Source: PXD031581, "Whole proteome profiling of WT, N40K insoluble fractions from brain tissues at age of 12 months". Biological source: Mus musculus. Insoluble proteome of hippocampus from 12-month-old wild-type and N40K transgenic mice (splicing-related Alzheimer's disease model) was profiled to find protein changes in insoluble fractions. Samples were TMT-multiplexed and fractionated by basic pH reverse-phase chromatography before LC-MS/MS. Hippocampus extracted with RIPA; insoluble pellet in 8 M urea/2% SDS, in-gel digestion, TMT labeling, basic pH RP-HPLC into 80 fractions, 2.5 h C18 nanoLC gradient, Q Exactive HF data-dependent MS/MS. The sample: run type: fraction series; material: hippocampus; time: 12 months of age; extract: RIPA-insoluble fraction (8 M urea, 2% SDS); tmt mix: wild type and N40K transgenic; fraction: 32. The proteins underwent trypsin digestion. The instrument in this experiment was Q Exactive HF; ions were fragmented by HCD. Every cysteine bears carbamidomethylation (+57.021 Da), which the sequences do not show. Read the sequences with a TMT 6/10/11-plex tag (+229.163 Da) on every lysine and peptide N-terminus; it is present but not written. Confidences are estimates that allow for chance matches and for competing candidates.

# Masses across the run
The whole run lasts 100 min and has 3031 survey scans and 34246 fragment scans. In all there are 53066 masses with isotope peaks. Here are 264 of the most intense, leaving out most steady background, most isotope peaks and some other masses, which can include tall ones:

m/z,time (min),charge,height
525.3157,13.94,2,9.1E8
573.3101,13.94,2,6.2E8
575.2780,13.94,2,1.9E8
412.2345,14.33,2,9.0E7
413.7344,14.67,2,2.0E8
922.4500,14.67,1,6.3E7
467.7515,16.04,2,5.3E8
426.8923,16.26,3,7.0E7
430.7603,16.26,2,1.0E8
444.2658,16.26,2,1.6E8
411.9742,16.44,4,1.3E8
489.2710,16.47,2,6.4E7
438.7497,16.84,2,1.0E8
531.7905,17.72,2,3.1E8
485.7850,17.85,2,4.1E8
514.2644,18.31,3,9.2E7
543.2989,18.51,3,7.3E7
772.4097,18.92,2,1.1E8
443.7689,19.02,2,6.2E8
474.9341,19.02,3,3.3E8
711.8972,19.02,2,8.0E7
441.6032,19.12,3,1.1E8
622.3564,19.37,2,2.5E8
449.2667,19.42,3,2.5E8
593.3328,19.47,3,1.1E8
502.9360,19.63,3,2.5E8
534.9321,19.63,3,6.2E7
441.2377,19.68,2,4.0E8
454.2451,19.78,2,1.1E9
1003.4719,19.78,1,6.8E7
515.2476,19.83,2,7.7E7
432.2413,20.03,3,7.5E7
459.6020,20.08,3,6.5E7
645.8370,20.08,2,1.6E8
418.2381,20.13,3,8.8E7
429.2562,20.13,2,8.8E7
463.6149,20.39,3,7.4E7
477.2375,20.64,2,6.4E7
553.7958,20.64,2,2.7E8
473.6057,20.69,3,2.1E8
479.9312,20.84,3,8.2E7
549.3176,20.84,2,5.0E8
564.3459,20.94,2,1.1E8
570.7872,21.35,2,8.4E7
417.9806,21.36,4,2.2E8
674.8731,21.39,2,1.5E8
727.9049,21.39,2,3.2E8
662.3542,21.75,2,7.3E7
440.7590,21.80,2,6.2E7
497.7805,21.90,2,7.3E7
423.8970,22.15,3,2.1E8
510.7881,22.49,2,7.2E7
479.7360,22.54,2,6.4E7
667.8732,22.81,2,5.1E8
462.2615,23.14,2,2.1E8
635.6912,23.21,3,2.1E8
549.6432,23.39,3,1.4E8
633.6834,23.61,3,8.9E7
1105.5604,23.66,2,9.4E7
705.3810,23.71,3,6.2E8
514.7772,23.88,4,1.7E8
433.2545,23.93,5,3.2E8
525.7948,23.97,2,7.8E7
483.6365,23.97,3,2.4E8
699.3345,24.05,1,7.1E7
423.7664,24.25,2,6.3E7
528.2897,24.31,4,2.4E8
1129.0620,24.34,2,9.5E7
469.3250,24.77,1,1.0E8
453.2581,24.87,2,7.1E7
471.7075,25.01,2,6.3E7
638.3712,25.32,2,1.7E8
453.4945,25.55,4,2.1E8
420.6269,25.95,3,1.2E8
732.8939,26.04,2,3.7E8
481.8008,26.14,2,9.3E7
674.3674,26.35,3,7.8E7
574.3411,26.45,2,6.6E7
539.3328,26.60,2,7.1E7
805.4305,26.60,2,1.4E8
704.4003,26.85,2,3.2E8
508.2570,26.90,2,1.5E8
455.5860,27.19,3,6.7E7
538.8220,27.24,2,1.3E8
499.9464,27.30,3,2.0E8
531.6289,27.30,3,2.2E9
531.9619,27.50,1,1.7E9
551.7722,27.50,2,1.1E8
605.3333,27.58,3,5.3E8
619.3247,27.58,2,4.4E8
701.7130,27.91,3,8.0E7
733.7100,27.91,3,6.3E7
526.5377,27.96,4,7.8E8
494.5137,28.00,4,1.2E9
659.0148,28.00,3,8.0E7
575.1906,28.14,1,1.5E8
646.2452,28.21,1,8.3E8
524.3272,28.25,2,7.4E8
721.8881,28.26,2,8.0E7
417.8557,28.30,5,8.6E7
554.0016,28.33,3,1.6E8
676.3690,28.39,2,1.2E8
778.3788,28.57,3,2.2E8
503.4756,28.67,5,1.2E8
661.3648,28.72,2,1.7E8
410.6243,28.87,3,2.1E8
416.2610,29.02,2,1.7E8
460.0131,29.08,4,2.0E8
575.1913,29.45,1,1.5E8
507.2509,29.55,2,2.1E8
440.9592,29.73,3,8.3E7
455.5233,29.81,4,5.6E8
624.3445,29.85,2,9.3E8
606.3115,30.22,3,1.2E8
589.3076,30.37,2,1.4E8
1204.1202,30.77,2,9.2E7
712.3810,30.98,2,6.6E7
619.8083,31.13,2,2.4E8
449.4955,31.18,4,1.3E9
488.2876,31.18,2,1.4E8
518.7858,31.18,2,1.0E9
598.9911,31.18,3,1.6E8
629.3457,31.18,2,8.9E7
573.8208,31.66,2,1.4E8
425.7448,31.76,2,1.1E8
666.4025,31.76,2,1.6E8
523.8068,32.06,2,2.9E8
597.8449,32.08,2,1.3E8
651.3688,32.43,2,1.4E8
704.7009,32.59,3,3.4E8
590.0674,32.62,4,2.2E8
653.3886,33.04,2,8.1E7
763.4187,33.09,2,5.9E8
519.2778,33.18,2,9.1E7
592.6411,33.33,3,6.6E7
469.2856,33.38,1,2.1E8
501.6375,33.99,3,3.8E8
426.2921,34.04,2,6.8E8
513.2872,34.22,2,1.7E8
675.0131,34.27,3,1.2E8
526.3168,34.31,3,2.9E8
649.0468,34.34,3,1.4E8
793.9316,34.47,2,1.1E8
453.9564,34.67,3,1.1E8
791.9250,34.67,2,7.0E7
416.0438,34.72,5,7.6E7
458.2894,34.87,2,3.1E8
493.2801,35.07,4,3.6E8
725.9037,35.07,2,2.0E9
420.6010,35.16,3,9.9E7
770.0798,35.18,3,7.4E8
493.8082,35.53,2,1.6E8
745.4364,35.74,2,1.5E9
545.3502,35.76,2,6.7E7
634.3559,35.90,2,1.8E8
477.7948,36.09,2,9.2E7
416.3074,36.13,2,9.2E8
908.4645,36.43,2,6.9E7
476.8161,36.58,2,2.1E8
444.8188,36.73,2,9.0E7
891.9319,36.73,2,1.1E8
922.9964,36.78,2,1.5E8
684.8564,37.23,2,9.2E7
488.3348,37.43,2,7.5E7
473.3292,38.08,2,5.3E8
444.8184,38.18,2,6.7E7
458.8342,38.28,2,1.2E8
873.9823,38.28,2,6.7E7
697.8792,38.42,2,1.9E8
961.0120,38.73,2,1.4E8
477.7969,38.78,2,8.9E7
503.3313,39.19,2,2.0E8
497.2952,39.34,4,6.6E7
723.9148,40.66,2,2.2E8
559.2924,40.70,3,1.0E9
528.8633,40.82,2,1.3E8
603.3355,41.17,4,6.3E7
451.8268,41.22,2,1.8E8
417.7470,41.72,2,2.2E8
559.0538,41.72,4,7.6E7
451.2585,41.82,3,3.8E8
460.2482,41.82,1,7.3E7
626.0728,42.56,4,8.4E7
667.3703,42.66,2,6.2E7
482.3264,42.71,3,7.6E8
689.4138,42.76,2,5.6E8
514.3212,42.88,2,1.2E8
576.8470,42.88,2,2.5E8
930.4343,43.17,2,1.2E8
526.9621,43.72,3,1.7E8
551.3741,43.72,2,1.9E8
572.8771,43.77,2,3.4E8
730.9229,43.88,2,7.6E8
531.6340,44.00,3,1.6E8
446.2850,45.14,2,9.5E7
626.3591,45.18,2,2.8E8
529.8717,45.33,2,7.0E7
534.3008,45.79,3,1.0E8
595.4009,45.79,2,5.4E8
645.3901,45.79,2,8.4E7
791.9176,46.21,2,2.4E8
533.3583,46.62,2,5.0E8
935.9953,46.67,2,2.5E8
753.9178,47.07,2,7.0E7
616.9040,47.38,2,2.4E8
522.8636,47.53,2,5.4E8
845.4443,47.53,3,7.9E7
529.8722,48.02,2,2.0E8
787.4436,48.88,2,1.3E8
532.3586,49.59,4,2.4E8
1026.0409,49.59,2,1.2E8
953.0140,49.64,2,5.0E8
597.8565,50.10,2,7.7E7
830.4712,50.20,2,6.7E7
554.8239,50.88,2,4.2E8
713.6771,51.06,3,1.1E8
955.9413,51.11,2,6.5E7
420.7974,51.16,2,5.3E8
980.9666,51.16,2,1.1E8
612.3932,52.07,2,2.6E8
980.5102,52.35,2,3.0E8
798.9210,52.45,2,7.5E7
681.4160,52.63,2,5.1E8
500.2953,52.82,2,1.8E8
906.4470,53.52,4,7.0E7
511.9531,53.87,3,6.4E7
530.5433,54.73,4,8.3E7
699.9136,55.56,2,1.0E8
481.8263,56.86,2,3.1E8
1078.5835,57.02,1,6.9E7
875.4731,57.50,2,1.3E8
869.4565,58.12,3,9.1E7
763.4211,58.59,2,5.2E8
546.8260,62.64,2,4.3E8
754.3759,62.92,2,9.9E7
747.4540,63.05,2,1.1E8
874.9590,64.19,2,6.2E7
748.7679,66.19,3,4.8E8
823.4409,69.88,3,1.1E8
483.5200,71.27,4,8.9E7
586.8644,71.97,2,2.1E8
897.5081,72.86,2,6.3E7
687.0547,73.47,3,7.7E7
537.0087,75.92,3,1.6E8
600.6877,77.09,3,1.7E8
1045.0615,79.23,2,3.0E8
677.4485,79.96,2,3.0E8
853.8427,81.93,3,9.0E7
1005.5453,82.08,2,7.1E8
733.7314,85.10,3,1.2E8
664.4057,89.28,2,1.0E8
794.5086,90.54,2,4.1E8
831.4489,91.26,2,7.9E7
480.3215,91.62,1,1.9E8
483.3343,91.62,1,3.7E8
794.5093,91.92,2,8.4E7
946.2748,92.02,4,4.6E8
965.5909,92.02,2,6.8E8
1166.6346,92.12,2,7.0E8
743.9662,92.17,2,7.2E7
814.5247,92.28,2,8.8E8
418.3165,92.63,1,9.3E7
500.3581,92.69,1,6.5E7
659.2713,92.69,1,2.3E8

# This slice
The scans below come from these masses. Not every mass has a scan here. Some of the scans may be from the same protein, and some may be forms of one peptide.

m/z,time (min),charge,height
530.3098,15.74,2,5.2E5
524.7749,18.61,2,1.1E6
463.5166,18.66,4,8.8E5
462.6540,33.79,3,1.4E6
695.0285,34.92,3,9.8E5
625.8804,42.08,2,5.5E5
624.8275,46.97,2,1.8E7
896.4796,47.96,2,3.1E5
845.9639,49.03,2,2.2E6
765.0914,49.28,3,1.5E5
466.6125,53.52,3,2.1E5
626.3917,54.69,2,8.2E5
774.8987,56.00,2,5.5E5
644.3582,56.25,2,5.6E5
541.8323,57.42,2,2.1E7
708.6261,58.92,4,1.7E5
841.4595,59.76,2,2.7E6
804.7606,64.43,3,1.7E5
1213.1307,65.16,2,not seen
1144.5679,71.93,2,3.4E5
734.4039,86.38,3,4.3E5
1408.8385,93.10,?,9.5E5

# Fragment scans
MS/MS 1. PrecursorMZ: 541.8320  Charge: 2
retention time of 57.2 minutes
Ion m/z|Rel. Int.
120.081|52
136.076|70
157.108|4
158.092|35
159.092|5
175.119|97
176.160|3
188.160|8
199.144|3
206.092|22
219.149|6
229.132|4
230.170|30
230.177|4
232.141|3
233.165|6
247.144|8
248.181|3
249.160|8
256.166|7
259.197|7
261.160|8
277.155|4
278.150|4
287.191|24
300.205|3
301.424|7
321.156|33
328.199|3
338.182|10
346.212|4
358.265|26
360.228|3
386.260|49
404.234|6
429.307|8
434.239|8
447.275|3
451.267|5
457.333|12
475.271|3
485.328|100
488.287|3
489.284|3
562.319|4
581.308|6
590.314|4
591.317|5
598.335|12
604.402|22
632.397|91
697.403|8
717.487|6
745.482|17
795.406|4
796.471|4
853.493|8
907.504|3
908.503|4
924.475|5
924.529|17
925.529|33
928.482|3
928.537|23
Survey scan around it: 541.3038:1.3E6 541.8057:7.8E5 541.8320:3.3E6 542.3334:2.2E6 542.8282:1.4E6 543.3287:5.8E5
Likeliest peptide: GVVFLYR (99%)
Annotation: Imm-F 120.081, Imm-Y 136.076, y(1)-H2O+ 157.108, y(1)-NH3+ 158.092, y(1)+ 175.119, VV internal 199.144, VF-CO internal 219.149, whole tag 230.170, FL-CO internal 233.165, VF internal 247.144, LY-CO internal 249.160, a(1)+ 259.197, FL internal 261.160, LY internal 277.155, b(1)+ 287.191, y(2)-NH3+ 321.156, y(2)+ 338.182, VVF internal 346.212, a(2)+ 358.265, VFL internal 360.228, b(2)+ 386.260, y(3)-NH3+ 434.239, y(3)+ 451.267, a(3)+ 457.333, b(3)+ 485.328, y(4)-NH3+ 581.308, y(4)+ 598.335, a(4)+ 604.402, b(4)+ 632.397, y(5)+ 697.403, a(5)+ 717.487, b(5)+ 745.482, y(6)+ 796.471

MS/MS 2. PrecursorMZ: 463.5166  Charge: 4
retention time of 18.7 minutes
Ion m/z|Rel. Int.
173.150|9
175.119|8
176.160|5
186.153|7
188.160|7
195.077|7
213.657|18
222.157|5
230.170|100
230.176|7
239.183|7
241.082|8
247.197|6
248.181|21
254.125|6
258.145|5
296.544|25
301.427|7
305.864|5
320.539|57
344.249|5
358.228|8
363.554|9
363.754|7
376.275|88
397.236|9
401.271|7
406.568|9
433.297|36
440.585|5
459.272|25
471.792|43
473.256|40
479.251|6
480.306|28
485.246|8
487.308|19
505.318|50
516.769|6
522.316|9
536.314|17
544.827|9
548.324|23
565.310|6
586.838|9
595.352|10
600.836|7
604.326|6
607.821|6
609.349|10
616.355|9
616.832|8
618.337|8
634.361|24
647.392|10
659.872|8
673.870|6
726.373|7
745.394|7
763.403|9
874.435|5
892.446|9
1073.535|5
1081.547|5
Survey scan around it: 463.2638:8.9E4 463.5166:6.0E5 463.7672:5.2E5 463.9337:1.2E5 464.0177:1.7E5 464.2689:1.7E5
Likeliest peptide: RKTDEEEEK (99%)
Annotation: whole tag 230.170, b(4)+++ 320.539, b(5)+++ 363.554, b(2)-NH3++ 363.754, y(1)+ 376.275, b(6)+++ 406.568, b(4)-NH3++ 471.792, b(4)++ 480.306, y(2)-H2O+ 487.308, y(2)+ 505.318, b(5)-NH3++ 536.314, b(5)++ 544.827, b(6)-NH3++ 600.836, b(6)++ 609.349, y(3)-H2O+ 616.355, y(3)+ 634.361, b(7)++ 673.870, y(4)-H2O+ 745.394, y(4)+ 763.403, y(5)-H2O+ 874.435, y(5)+ 892.446

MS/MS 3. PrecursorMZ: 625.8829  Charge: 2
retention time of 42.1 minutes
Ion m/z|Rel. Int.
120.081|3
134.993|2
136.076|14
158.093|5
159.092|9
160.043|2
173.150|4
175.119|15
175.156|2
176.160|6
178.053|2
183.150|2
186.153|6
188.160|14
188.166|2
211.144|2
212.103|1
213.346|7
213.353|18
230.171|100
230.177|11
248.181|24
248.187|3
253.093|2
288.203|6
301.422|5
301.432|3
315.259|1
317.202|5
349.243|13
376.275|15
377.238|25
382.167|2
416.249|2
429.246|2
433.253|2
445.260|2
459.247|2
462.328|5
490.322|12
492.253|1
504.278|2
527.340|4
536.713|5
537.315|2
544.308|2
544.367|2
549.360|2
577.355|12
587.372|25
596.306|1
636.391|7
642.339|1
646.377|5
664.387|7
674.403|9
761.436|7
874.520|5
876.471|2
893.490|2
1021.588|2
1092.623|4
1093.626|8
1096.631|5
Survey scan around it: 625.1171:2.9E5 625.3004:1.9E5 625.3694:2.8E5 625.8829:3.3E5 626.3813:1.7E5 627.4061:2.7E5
Likeliest peptide: FLSSPNK (98%)
Annotation: Imm-F 120.081, whole tag 230.171, a(1)+ 349.243, y(1)+ 376.275, b(1)+ 377.238, y(6)-NH3++ 429.246, a(2)+ 462.328, b(2)+ 490.322, a(3)+ 549.360, b(3)+ 577.355, y(3)+ 587.372, a(4)+ 636.391, b(4)-H2O+ 646.377, b(4)+ 664.387, y(4)+ 674.403, b(5)+ 761.436, y(6)+ 874.520

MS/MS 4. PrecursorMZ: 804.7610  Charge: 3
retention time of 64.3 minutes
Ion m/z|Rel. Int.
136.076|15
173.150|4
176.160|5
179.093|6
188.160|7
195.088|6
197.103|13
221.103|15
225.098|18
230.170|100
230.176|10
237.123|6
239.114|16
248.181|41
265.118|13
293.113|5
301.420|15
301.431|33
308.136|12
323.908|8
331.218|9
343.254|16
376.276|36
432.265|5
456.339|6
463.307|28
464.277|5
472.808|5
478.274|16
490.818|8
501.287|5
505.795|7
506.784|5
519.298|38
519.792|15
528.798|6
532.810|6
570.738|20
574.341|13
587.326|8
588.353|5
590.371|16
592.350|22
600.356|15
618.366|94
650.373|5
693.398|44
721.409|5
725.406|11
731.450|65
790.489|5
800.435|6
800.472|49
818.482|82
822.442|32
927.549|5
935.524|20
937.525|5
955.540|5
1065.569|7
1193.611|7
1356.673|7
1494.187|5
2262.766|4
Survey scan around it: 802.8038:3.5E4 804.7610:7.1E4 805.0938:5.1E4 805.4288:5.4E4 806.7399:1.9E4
Likeliest peptide: TTSVISHTYEEIETESK (99%)
Annotation: Imm-Y 136.076, SH-CO internal 197.103, HT-H2O internal 221.103, SH internal 225.098, whole tag 230.170, TY-CO internal 237.123, HT internal 239.114, TY internal 265.118, YE internal 293.113, b(1)+ 331.218, y(1)+ 376.276, b(2)+ 432.265, y(2)+ 463.307, b(7)++ 478.274, b(3)-H2O+ 501.287, b(3)+ 519.298, b(8)-H2O++ 519.792, b(8)++ 528.798, y(3)-H2O+ 574.341, a(4)+ 590.371, y(3)+ 592.350, b(4)-H2O+ 600.356, b(4)+ 618.366, y(4)+ 693.398, b(5)+ 731.450, a(6)+ 790.489, b(6)-H2O+ 800.472, b(6)+ 818.482, y(5)+ 822.442, a(7)+ 927.549, y(6)+ 935.524, b(7)-H2O+ 937.525, b(7)+ 955.540, y(8)+ 1193.611, y(9)+ 1356.673

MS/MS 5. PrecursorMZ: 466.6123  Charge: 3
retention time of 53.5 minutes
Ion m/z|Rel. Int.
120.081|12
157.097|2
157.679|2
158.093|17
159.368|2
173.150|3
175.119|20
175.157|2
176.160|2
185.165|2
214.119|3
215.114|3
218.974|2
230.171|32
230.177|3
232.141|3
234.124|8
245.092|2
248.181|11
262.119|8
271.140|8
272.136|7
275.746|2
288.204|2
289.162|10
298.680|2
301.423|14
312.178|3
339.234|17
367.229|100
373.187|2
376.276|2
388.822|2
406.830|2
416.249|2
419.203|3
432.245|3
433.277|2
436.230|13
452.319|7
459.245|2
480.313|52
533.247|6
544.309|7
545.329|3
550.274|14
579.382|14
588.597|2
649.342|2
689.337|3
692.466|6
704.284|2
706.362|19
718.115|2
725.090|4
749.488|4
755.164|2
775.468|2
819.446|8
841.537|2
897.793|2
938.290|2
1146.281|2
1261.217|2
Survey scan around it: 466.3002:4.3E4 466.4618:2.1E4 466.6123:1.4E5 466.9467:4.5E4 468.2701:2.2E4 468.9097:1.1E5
Likeliest peptide: HIVLGVNFGGR (99%)
Annotation: Imm-F 120.081, GV internal 157.097, y(1)-NH3+ 158.093, y(1)+ 175.119, VN internal 214.119, y(2)-NH3+ 215.114, whole tag 230.171, y(2)+ 232.141, NF-CO internal 234.124, NF internal 262.119, GVN internal 271.140, y(3)-NH3+ 272.136, y(3)+ 289.162, a(1)+ 339.234, b(1)+ 367.229, y(4)-NH3+ 419.203, y(4)+ 436.230, a(2)+ 452.319, b(2)+ 480.313, y(5)-NH3+ 533.247, y(5)+ 550.274, b(3)+ 579.382, y(6)+ 649.342, y(7)-NH3+ 689.337, b(4)+ 692.466, y(7)+ 706.362, b(5)+ 749.488, y(8)+ 819.446

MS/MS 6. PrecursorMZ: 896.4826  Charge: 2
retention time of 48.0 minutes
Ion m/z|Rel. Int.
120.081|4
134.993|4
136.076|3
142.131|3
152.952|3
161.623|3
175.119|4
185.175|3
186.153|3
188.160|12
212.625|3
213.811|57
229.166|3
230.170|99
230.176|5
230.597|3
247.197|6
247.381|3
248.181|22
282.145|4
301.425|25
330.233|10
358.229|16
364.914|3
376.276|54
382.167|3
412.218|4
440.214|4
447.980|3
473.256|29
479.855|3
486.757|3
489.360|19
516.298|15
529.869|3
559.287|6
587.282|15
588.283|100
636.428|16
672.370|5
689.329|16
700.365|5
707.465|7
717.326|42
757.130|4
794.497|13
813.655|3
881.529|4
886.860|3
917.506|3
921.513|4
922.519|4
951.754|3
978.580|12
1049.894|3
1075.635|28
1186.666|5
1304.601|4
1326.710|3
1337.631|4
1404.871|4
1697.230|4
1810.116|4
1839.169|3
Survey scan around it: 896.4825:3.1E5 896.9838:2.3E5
Likeliest peptide: QDDEPPSSAFIK (99%)
Annotation: Imm-F 120.081, whole tag 230.170, PPS internal 282.145, a(1)+ 330.233, b(1)+ 358.229, y(1)+ 376.276, PPSSA internal 440.214, b(2)+ 473.256, y(2)+ 489.360, PPSSAF internal 587.282, b(3)+ 588.283, y(3)+ 636.428, a(4)+ 689.329, y(4)+ 707.465, b(4)+ 717.326, y(5)+ 794.497, y(6)+ 881.529, y(7)+ 978.580, y(8)+ 1075.635, y(9)-H2O+ 1186.666

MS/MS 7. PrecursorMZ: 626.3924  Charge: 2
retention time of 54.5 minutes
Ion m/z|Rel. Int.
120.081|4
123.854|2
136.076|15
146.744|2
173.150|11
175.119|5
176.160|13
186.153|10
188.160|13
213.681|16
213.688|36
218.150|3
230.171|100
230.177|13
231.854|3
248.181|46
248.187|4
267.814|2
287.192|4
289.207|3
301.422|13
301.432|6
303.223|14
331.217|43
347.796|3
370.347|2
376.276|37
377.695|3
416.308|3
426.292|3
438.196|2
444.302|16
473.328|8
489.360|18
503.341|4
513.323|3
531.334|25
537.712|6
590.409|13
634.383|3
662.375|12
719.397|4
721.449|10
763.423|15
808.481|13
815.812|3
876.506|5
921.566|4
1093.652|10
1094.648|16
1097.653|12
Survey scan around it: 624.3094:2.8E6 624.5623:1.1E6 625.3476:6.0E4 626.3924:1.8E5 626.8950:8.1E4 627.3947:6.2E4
Likeliest peptide: TLSMTLK (99%)
Annotation: whole tag 230.171, a(1)+ 303.223, b(1)+ 331.217, y(1)+ 376.276, a(2)+ 416.308, b(2)-H2O+ 426.292, b(2)+ 444.302, y(2)+ 489.360, a(3)+ 503.341, b(3)-H2O+ 513.323, b(3)+ 531.334, y(3)+ 590.409, a(4)+ 634.383, b(4)+ 662.375, y(4)+ 721.449, b(5)+ 763.423, y(5)+ 808.481, b(6)+ 876.506, y(6)+ 921.566

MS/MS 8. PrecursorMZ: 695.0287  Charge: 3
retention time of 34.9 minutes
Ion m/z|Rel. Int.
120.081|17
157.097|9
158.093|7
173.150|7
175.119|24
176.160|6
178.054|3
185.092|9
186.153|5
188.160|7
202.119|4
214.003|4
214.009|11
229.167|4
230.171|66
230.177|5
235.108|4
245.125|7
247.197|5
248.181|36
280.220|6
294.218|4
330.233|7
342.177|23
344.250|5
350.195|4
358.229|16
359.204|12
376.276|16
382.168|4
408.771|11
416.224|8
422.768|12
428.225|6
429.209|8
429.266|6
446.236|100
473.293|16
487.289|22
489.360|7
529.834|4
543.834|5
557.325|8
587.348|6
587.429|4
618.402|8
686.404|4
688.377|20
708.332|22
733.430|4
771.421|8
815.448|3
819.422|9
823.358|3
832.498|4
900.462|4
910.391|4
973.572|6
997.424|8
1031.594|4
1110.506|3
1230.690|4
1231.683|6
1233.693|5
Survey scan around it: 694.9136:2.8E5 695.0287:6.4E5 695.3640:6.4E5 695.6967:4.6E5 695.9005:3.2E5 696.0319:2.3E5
Likeliest peptide: KQEELSSDFDSPSR (99%)
Annotation: Imm-F 120.081, SP-CO internal 157.097, y(1)-NH3+ 158.093, y(1)+ 175.119, SP internal 185.092, whole tag 230.171, y(2)-NH3+ 245.125, b(1)++ 294.218, y(3)-NH3+ 342.177, y(3)+ 359.204, b(3)++ 422.768, y(4)-H2O+ 428.225, y(4)-NH3+ 429.209, y(4)+ 446.236, b(4)++ 487.289, b(5)++ 543.834, b(6)++ 587.348, b(1)+ 587.429, b(8)++ 688.377, y(6)+ 708.332, b(10)++ 819.422, y(7)+ 823.358, y(8)+ 910.391, b(4)+ 973.572, y(9)+ 997.424, y(10)+ 1110.506

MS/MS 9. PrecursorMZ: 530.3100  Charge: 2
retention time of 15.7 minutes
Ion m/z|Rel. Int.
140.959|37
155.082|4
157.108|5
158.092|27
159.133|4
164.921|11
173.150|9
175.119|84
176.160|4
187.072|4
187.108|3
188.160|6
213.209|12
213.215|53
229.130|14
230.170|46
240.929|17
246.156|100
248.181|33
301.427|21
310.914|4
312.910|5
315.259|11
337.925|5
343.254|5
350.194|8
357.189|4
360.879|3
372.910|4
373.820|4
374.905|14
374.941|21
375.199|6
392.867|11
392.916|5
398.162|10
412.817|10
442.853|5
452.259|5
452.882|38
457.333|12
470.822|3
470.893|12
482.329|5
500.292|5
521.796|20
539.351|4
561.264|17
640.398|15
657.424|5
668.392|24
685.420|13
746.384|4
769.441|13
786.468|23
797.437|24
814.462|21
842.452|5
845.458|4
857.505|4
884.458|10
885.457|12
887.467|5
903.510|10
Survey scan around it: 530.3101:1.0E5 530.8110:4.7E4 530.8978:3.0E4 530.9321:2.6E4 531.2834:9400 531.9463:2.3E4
Likeliest peptide: LRGEEAR (95%)
Annotation: y(1)-H2O+ 157.108, y(1)-NH3+ 158.092, y(1)+ 175.119, GE internal 187.072, y(2)-NH3+ 229.130, whole tag 230.170, y(2)+ 246.156, a(1)+ 315.259, b(1)+ 343.254, y(3)-H2O+ 357.189, y(3)+ 375.199, b(2)-NH3+ 482.329, parent-NH3++ 521.796, b(3)-NH3+ 539.351, y(5)+ 561.264, a(4)+ 657.424, b(4)-NH3+ 668.392, b(4)+ 685.420, a(5)+ 786.468, b(5)-NH3+ 797.437, b(5)+ 814.462

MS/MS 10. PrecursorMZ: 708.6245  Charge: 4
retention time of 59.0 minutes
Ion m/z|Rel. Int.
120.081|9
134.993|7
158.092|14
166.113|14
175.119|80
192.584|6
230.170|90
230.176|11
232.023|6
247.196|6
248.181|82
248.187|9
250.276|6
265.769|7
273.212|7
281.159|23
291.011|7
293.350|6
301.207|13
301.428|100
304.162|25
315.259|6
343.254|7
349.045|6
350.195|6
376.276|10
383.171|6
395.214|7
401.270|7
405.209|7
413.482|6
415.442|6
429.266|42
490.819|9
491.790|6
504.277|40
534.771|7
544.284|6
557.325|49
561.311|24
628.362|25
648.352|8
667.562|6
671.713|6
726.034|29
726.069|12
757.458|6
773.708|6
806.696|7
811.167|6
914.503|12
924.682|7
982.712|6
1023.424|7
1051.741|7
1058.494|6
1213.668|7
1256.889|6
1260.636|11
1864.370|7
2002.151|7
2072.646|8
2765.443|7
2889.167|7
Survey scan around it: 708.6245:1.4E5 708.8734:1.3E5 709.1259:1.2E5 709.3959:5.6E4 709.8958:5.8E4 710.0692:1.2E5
Likeliest peptide: AQQAEGEN[Deamidated]SSVRLELLSIDTERR (90%)
Annotation: y(1)-NH3+ 158.092, y(2)++ 166.113, y(1)+ 175.119, whole tag 230.170, a(1)+ 273.212, y(4)++ 281.159, b(1)+ 301.207, y(6)++ 395.214, a(2)+ 401.270, b(2)+ 429.266, y(4)-NH3+ 544.284, b(3)+ 557.325, y(4)+ 561.311, b(4)+ 628.362, b(8)+ 1058.494

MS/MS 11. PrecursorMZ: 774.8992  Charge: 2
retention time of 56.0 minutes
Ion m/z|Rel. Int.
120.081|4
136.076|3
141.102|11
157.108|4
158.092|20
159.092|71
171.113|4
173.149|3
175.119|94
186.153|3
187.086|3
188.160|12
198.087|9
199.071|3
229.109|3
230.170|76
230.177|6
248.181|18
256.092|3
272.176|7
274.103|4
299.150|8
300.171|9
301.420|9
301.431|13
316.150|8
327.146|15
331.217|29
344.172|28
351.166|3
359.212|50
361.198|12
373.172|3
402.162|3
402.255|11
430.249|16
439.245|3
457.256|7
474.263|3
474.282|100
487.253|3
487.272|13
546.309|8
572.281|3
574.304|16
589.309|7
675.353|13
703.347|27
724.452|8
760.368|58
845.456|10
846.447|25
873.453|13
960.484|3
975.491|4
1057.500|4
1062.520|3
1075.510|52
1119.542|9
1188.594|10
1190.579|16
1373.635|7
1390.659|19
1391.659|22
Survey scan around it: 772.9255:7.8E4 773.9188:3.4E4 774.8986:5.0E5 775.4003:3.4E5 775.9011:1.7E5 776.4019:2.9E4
Likeliest peptide: EAGSEGISDLWR (99%)
Annotation: y(1)-H2O+ 157.108, y(1)-NH3+ 158.092, Imm-W 159.092, GI internal 171.113, y(1)+ 175.119, whole tag 230.170, GSE-H2O internal 256.092, LW-CO internal 272.176, GSE internal 274.103, LW internal 300.171, ISD internal 316.150, a(1)+ 331.217, y(2)-NH3+ 344.172, b(1)+ 359.212, y(2)+ 361.198, GISD internal 373.172, a(2)+ 402.255, b(2)+ 430.249, y(3)-NH3+ 457.256, y(3)+ 474.282, b(3)+ 487.272, a(4)+ 546.309, y(4)-NH3+ 572.281, b(4)+ 574.304, y(4)+ 589.309, a(5)+ 675.353, b(5)+ 703.347, b(6)+ 760.368, a(7)+ 845.456, y(7)+ 846.447, b(7)+ 873.453, b(8)+ 960.484, y(8)+ 975.491, b(9)-H2O+ 1057.500, y(9)+ 1062.520, b(9)+ 1075.510, y(10)+ 1119.542, b(10)+ 1188.594, y(11)+ 1190.579

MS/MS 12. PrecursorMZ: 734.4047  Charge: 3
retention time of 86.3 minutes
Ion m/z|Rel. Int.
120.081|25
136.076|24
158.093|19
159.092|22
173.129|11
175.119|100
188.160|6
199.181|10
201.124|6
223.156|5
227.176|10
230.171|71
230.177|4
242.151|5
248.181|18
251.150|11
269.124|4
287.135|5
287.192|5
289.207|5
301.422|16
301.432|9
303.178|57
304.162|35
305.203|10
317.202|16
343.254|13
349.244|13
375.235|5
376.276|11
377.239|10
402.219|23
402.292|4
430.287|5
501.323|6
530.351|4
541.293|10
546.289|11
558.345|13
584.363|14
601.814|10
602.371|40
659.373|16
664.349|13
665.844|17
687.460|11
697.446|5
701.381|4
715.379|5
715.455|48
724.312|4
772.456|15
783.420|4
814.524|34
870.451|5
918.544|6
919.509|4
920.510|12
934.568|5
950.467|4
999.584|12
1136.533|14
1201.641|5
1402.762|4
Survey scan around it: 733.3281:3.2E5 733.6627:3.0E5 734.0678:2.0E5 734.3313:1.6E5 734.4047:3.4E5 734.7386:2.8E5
Likeliest peptide: GDRIESLSDQVLLLEER (99%)
Annotation: y(1)-NH3+ 158.093, y(1)+ 175.119, whole tag 230.171, y(2)-NH3+ 287.135, b(1)+ 287.192, y(2)+ 304.162, b(2)+ 402.219, b(3)-NH3+ 541.293, y(4)+ 546.289, b(9)++ 601.814, y(5)+ 659.373, b(10)++ 665.844, y(12)++ 701.381, b(11)++ 715.379, y(6)+ 772.456, b(5)-NH3+ 783.420, b(6)-NH3+ 870.451, y(8)+ 999.584, y(10)+ 1201.641

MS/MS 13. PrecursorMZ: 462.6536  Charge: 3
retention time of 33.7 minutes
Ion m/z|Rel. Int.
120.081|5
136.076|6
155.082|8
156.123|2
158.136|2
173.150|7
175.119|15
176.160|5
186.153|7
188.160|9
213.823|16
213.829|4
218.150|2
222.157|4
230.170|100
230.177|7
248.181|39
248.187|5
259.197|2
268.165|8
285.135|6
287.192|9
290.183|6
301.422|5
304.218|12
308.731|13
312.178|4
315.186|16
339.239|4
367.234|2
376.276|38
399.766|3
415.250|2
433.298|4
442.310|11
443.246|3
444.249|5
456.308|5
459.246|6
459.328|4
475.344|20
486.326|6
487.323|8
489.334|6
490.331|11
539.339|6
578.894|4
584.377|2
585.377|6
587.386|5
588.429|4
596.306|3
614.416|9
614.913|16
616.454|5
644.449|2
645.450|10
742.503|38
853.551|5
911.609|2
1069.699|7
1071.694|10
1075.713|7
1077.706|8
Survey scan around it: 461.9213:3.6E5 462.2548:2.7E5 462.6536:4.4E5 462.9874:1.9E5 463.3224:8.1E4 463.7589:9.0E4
Likeliest peptide: GKPGLVK (99%)
Annotation: whole tag 230.170, a(1)+ 259.197, PGL internal 268.165, b(1)+ 287.192, PGLV internal 367.234, y(1)+ 376.276, b(4)++ 399.766, b(5)++ 456.308, y(2)+ 475.344, y(3)+ 588.429, a(2)+ 616.454, b(2)+ 644.449, y(4)+ 645.450, y(5)+ 742.503, b(5)+ 911.609

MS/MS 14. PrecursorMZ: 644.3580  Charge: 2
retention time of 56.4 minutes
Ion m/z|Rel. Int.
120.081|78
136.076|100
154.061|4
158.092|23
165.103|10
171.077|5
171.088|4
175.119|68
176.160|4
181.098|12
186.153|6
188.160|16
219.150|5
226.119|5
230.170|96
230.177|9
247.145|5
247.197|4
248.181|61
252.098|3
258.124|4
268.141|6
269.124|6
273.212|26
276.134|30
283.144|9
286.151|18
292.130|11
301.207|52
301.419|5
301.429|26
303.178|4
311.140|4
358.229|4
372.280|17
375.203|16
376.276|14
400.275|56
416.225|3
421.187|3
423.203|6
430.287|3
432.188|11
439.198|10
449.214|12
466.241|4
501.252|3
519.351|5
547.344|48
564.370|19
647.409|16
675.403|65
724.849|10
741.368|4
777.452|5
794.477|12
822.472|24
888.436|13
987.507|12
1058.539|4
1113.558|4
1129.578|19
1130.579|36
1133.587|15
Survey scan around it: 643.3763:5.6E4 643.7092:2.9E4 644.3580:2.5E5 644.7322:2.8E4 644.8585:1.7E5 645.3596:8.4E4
Likeliest peptide: AVFQFYQR (99%)
Annotation: Imm-F 120.081, Imm-Y 136.076, y(1)-NH3+ 158.092, y(1)+ 175.119, VF-CO internal 219.150, whole tag 230.170, VF internal 247.145, a(1)+ 273.212, FQ internal 276.134, FY-CO internal 283.144, y(2)-NH3+ 286.151, YQ internal 292.130, b(1)+ 301.207, y(2)+ 303.178, FY internal 311.140, a(2)+ 372.280, VFQ internal 375.203, b(2)+ 400.275, FQF internal 423.203, QFY internal 439.198, y(3)-NH3+ 449.214, y(3)+ 466.241, a(3)+ 519.351, b(3)+ 547.344, a(4)+ 647.409, b(4)+ 675.403, y(5)+ 741.368, a(5)+ 794.477, b(5)+ 822.472, y(6)+ 888.436, y(7)+ 987.507

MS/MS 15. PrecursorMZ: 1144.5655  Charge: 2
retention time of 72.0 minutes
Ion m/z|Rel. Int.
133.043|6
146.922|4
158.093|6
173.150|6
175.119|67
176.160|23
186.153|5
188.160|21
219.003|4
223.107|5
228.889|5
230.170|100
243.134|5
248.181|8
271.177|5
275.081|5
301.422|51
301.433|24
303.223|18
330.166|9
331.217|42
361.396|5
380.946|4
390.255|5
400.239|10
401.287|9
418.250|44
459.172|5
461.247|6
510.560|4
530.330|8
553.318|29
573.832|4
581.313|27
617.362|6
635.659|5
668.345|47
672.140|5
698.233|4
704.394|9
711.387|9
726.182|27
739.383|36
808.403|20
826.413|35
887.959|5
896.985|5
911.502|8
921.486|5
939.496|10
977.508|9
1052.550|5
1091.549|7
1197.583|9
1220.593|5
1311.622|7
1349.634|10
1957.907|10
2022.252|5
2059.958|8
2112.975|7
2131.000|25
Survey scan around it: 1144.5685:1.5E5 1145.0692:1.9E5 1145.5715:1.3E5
Likeliest peptide: TSYSASIEENCLSSELIR (99%)
Annotation: Imm-C(cam) 133.043, y(1)-NH3+ 158.093, y(1)+ 175.119, whole tag 230.170, IE internal 243.134, y(2)-NH3+ 271.177, NC internal 275.081, a(1)+ 303.223, SIE internal 330.166, b(1)+ 331.217, a(2)+ 390.255, b(2)-H2O+ 400.239, y(3)+ 401.287, b(2)+ 418.250, y(4)+ 530.330, a(3)+ 553.318, b(3)+ 581.313, y(5)+ 617.362, b(4)+ 668.345, y(6)+ 704.394, a(5)+ 711.387, b(5)+ 739.383, b(6)-H2O+ 808.403, b(6)+ 826.413, a(7)+ 911.502, b(7)-H2O+ 921.486, b(7)+ 939.496, y(8)+ 977.508, y(9)+ 1091.549, b(9)+ 1197.583, y(10)+ 1220.593, b(10)+ 1311.622, y(11)+ 1349.634, y(17)+ 1957.907

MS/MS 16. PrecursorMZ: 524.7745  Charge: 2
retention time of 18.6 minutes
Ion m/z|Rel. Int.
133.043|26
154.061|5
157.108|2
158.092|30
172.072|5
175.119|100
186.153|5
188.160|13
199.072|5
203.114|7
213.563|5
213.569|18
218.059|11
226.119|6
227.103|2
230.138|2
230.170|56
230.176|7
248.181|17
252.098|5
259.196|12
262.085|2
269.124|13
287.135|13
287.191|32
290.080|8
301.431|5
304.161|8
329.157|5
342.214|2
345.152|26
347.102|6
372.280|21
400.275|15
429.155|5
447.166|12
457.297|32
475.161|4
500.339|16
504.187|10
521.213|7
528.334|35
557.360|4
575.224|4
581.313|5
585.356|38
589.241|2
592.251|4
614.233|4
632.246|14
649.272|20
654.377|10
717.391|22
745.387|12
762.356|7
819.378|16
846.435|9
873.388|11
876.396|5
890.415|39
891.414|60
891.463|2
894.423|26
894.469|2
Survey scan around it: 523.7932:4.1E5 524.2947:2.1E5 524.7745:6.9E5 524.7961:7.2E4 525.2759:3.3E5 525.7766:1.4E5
Likeliest peptide: GIGAGCER (99%)
Annotation: Imm-C(cam) 133.043, y(1)-H2O+ 157.108, y(1)-NH3+ 158.092, y(1)+ 175.119, GC internal 218.059, whole tag 230.170, a(1)+ 259.196, CE-CO internal 262.085, y(2)-NH3+ 287.135, b(1)+ 287.191, CE internal 290.080, y(2)+ 304.161, GCE internal 347.102, a(2)+ 372.280, b(2)+ 400.275, y(3)-NH3+ 447.166, b(3)+ 457.297, a(4)+ 500.339, y(4)-NH3+ 504.187, y(4)+ 521.213, b(4)+ 528.334, a(5)+ 557.360, y(5)-NH3+ 575.224, b(5)+ 585.356, y(5)+ 592.251, y(6)-NH3+ 632.246, y(6)+ 649.272, a(6)+ 717.391, b(6)+ 745.387, y(7)+ 762.356

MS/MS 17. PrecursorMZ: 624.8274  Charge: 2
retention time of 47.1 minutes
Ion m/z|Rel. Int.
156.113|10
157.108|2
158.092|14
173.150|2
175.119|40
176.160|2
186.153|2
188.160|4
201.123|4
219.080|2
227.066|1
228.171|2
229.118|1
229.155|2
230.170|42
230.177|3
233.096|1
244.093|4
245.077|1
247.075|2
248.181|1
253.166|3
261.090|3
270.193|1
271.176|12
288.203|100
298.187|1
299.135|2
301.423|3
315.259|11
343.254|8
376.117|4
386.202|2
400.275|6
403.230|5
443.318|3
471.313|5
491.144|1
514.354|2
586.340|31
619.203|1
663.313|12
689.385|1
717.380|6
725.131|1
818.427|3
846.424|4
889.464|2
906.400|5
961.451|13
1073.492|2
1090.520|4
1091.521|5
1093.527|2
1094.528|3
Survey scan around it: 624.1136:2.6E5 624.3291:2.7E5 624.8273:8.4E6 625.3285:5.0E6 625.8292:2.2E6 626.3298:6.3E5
Likeliest peptide: LGADMEDLR (99%)
Annotation: y(1)-H2O+ 157.108, y(1)-NH3+ 158.092, y(1)+ 175.119, DL-CO internal 201.123, DM-CO internal 219.080, ED-H2O internal 227.066, DL internal 229.118, whole tag 230.170, ME-CO internal 233.096, GAD internal 244.093, ED internal 245.077, DM internal 247.075, ME internal 261.090, y(2)-H2O+ 270.193, y(2)-NH3+ 271.176, y(2)+ 288.203, a(1)+ 315.259, b(1)+ 343.254, DME internal 376.117, y(3)-NH3+ 386.202, b(2)+ 400.275, y(3)+ 403.230, a(3)+ 443.318, b(3)+ 471.313, DMED internal 491.144, b(4)+ 586.340, y(5)+ 663.313, a(5)+ 689.385, b(5)+ 717.380, a(6)+ 818.427, b(6)+ 846.424, y(8)+ 906.400, b(7)+ 961.451

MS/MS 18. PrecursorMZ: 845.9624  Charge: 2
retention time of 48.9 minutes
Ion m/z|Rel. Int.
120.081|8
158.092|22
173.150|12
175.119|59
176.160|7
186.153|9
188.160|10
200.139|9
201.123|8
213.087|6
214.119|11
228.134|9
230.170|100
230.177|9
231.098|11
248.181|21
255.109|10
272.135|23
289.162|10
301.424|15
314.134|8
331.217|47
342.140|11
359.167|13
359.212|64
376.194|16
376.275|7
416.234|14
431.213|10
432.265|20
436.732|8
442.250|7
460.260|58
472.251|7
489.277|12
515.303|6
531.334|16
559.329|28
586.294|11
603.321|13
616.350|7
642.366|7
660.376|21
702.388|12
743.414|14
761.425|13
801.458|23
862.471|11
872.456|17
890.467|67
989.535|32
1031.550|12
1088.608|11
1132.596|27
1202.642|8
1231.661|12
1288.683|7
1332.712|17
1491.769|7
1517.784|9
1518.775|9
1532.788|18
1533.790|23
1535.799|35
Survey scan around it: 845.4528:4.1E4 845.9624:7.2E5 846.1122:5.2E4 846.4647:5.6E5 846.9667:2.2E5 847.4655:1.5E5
Likeliest peptide: ETVTTEVVNLSNR (99%)
Annotation: y(1)-NH3+ 158.092, y(1)+ 175.119, NL-CO internal 200.139, TV internal 201.123, TE-H2O internal 213.087, VN internal 214.119, NL internal 228.134, whole tag 230.170, TE internal 231.098, y(2)-NH3+ 272.135, y(2)+ 289.162, a(1)+ 331.217, y(3)-NH3+ 359.167, b(1)+ 359.212, y(3)+ 376.194, VTTE internal 431.213, a(2)+ 432.265, b(2)-H2O+ 442.250, b(2)+ 460.260, y(4)-NH3+ 472.251, y(4)+ 489.277, a(3)+ 531.334, b(3)+ 559.329, y(5)-NH3+ 586.294, y(5)+ 603.321, b(4)-H2O+ 642.366, b(4)+ 660.376, y(6)+ 702.388, b(5)-H2O+ 743.414, b(5)+ 761.425, y(7)+ 801.458, a(6)+ 862.471, b(6)-H2O+ 872.456, b(6)+ 890.467, b(7)+ 989.535, y(9)+ 1031.550, b(8)+ 1088.608, y(10)+ 1132.596, b(9)+ 1202.642, y(11)+ 1231.661, y(12)+ 1332.712

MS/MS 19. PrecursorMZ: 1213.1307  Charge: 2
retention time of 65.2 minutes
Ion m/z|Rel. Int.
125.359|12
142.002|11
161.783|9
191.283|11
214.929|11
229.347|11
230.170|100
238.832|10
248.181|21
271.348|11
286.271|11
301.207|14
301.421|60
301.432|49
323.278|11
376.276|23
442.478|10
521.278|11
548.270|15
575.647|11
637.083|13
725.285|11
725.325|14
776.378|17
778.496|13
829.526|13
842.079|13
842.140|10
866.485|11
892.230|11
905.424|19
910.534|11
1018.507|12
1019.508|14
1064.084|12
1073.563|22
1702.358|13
Likeliest peptide: ACSVEELYAVPPDADTTK via the M+1 peak (90%)
Annotation: whole tag 230.170, b(1)+ 301.207, y(1)+ 376.276, b(3)+ 548.270, b(5)+ 776.378, b(6)+ 905.424, b(7)+ 1018.507, b(7)+ M+1 1019.508, y(8)+ 1073.563

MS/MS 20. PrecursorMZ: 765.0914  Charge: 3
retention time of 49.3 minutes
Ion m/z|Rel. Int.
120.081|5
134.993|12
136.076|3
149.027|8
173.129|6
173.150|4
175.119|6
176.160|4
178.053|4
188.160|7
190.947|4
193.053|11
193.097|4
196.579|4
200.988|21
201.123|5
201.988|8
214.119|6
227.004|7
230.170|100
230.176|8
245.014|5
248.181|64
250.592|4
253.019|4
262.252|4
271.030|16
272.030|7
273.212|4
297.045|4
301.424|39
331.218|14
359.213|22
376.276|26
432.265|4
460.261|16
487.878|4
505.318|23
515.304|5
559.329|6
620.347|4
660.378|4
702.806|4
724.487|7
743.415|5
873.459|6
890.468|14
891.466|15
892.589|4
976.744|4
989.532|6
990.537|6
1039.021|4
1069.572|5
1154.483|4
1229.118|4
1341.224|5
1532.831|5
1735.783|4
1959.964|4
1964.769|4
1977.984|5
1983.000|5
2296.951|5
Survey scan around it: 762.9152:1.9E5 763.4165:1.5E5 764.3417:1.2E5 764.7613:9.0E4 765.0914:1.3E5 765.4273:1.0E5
Likeliest peptide: ETVTTEVVNLSNRN[Deamidated]EK via the M+1 peak (90%)
Annotation: whole tag 230.170, a(1)+ 331.218, b(1)+ 359.213, y(1)+ 376.276, a(2)+ 432.265, b(2)+ 460.261, y(2)+ 505.318, b(3)+ 559.329, y(3)+ 620.347, b(4)+ 660.378, b(5)-H2O+ 743.415, y(5)-NH3+ 873.459, b(6)+ 890.468, b(6)+ M+1 891.466, b(7)+ 989.532, b(7)+ M+1 990.537

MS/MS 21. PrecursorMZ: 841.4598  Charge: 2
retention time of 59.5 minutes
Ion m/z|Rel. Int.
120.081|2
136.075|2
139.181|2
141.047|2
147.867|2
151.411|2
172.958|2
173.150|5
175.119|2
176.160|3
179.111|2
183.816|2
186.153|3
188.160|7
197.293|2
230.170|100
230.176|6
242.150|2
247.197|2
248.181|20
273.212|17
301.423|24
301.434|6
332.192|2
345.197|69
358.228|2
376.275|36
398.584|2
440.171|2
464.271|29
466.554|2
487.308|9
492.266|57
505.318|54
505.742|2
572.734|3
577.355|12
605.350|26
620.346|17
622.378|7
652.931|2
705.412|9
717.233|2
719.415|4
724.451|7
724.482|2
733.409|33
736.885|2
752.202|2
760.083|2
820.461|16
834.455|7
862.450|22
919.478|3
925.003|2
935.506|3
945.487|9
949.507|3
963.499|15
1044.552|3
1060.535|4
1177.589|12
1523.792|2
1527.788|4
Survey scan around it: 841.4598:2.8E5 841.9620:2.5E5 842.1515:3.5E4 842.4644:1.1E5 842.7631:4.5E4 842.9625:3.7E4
Likeliest peptide: DFLQETVDEK (99%)
Annotation: Imm-F 120.081, whole tag 230.170, LQ internal 242.150, b(1)+ 345.197, y(1)+ 376.275, a(2)+ 464.271, y(2)-H2O+ 487.308, b(2)+ 492.266, y(2)+ 505.318, a(3)+ 577.355, b(3)+ 605.350, y(3)+ 620.346, a(4)+ 705.412, y(4)+ 719.415, b(4)+ 733.409, y(5)+ 820.461, a(5)+ 834.455, b(5)+ 862.450, a(6)+ 935.506, b(6)-H2O+ 945.487, y(6)+ 949.507, b(6)+ 963.499, b(7)-H2O+ 1044.552, y(7)-NH3+ 1060.535, b(8)+ 1177.589

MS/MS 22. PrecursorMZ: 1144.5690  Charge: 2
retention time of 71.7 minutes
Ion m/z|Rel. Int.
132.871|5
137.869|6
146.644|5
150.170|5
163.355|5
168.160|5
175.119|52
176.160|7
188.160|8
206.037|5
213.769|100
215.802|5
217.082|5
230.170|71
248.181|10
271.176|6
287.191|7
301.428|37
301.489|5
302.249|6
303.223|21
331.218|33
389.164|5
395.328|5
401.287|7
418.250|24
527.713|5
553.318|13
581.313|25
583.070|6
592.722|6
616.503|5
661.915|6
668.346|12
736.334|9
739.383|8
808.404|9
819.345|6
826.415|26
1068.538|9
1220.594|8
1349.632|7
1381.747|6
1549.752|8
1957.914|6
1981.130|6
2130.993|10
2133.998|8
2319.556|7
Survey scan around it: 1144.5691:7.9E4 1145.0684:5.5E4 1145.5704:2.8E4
Same precursor as scan 15 and at about the same time. Recurring here: that scan's b(4)+, b(5)+, b(6)+, y(1)+, y(3)+, y(10)+, y(11)+ and y(17)+.
Likeliest peptide: TSYSASIEENCLSSELIR (99%)
Annotation: y(1)+ 175.119, SE internal 217.082, whole tag 230.170, y(2)-NH3+ 271.176, a(1)+ 303.223, b(1)+ 331.218, y(3)+ 401.287, b(2)+ 418.250, a(3)+ 553.318, b(3)+ 581.313, b(4)+ 668.346, b(5)+ 739.383, b(6)-H2O+ 808.404, b(6)+ 826.415, b(8)+ 1068.538, y(10)+ 1220.594, y(11)+ 1349.632, y(13)+ 1549.752, y(17)+ 1957.914

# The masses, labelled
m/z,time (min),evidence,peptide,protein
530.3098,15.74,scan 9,LRGEEAR,Vps52 (or a close relative)
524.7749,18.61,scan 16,GIGAGCER,RIKEN cDNA 4933427D14 gene (A0A0N4SUT6)
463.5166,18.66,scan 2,RKTDEEEEK,Peak1
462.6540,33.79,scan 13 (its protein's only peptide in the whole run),GKPGLVK,Ssh1 (rests on one peptide)
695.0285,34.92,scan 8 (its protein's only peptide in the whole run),KQEELSSDFDSPSR,Arhgap20 (rests on one peptide)
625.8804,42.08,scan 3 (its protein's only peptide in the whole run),FLSSPNK,Kcnb2 (rests on one peptide)
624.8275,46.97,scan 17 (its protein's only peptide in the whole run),LGADMEDLR,Apoe (rests on one peptide)
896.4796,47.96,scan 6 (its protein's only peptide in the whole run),QDDEPPSSAFIK,Mrps15 (rests on one peptide)
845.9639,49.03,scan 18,ETVTTEVVNLSNR,Cep135
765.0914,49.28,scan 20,ETVTTEVVNLSNRN[Deamidated]EK via the M+1 peak,Cep135
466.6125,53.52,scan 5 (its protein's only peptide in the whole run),HIVLGVNFGGR,Vash1 (rests on one peptide)
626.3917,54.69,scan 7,TLSMTLK,Vps52
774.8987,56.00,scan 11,EAGSEGISDLWR,RIKEN cDNA 4933427D14 gene (A0A0N4SUT6)
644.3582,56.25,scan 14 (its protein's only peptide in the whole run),AVFQFYQR,Dusp23 (rests on one peptide)
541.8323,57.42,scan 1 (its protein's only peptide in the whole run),GVVFLYR,Bcan (rests on one peptide)
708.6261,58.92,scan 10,AQQAEGEN[Deamidated]SSVRLELLSIDTERR,Cep135
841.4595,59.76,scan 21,DFLQETVDEK,Cep135
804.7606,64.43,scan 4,TTSVISHTYEEIETESK,Peak1
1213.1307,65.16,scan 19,ACSVEELYAVPPDADTTK via the M+1 peak,Peak1
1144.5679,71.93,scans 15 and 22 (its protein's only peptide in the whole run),TSYSASIEENCLSSELIR,Dsg4 (rests on one peptide)
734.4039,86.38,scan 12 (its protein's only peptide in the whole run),GDRIESLSDQVLLLEER,Egfl8 (rests on one peptide)
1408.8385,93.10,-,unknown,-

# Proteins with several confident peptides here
- Scans 2, 4 and 19: 3 peptides of Inactive tyrosine-protein kinase PEAK1 (Peak1, Q69Z38). These scans cover residues 654-670, 789-806 and 934-942 of its 1735 residues.
- Scans 7 and 9: 2 peptides of Vacuolar protein sorting-associated protein 52 homolog (Vps52, Q8C754). These scans cover residues 422-428 and 631-637 of its 723 residues. 1 of the peptides could also come from a close relative.
- Scans 10, 18, 20 and 21: 4 peptides of Centrosomal protein of 135 kDa (Cep135, Q6P5D4). These scans cover residues 299-314, 737-746 and 897-919 of its 1140 residues.
- Scans 11 and 16: 2 peptides of RIKEN cDNA 4933427D14 gene (4933427D14Rik, A0A0N4SUT6). These scans cover residues 219-226 and 783-794 of its 962 residues.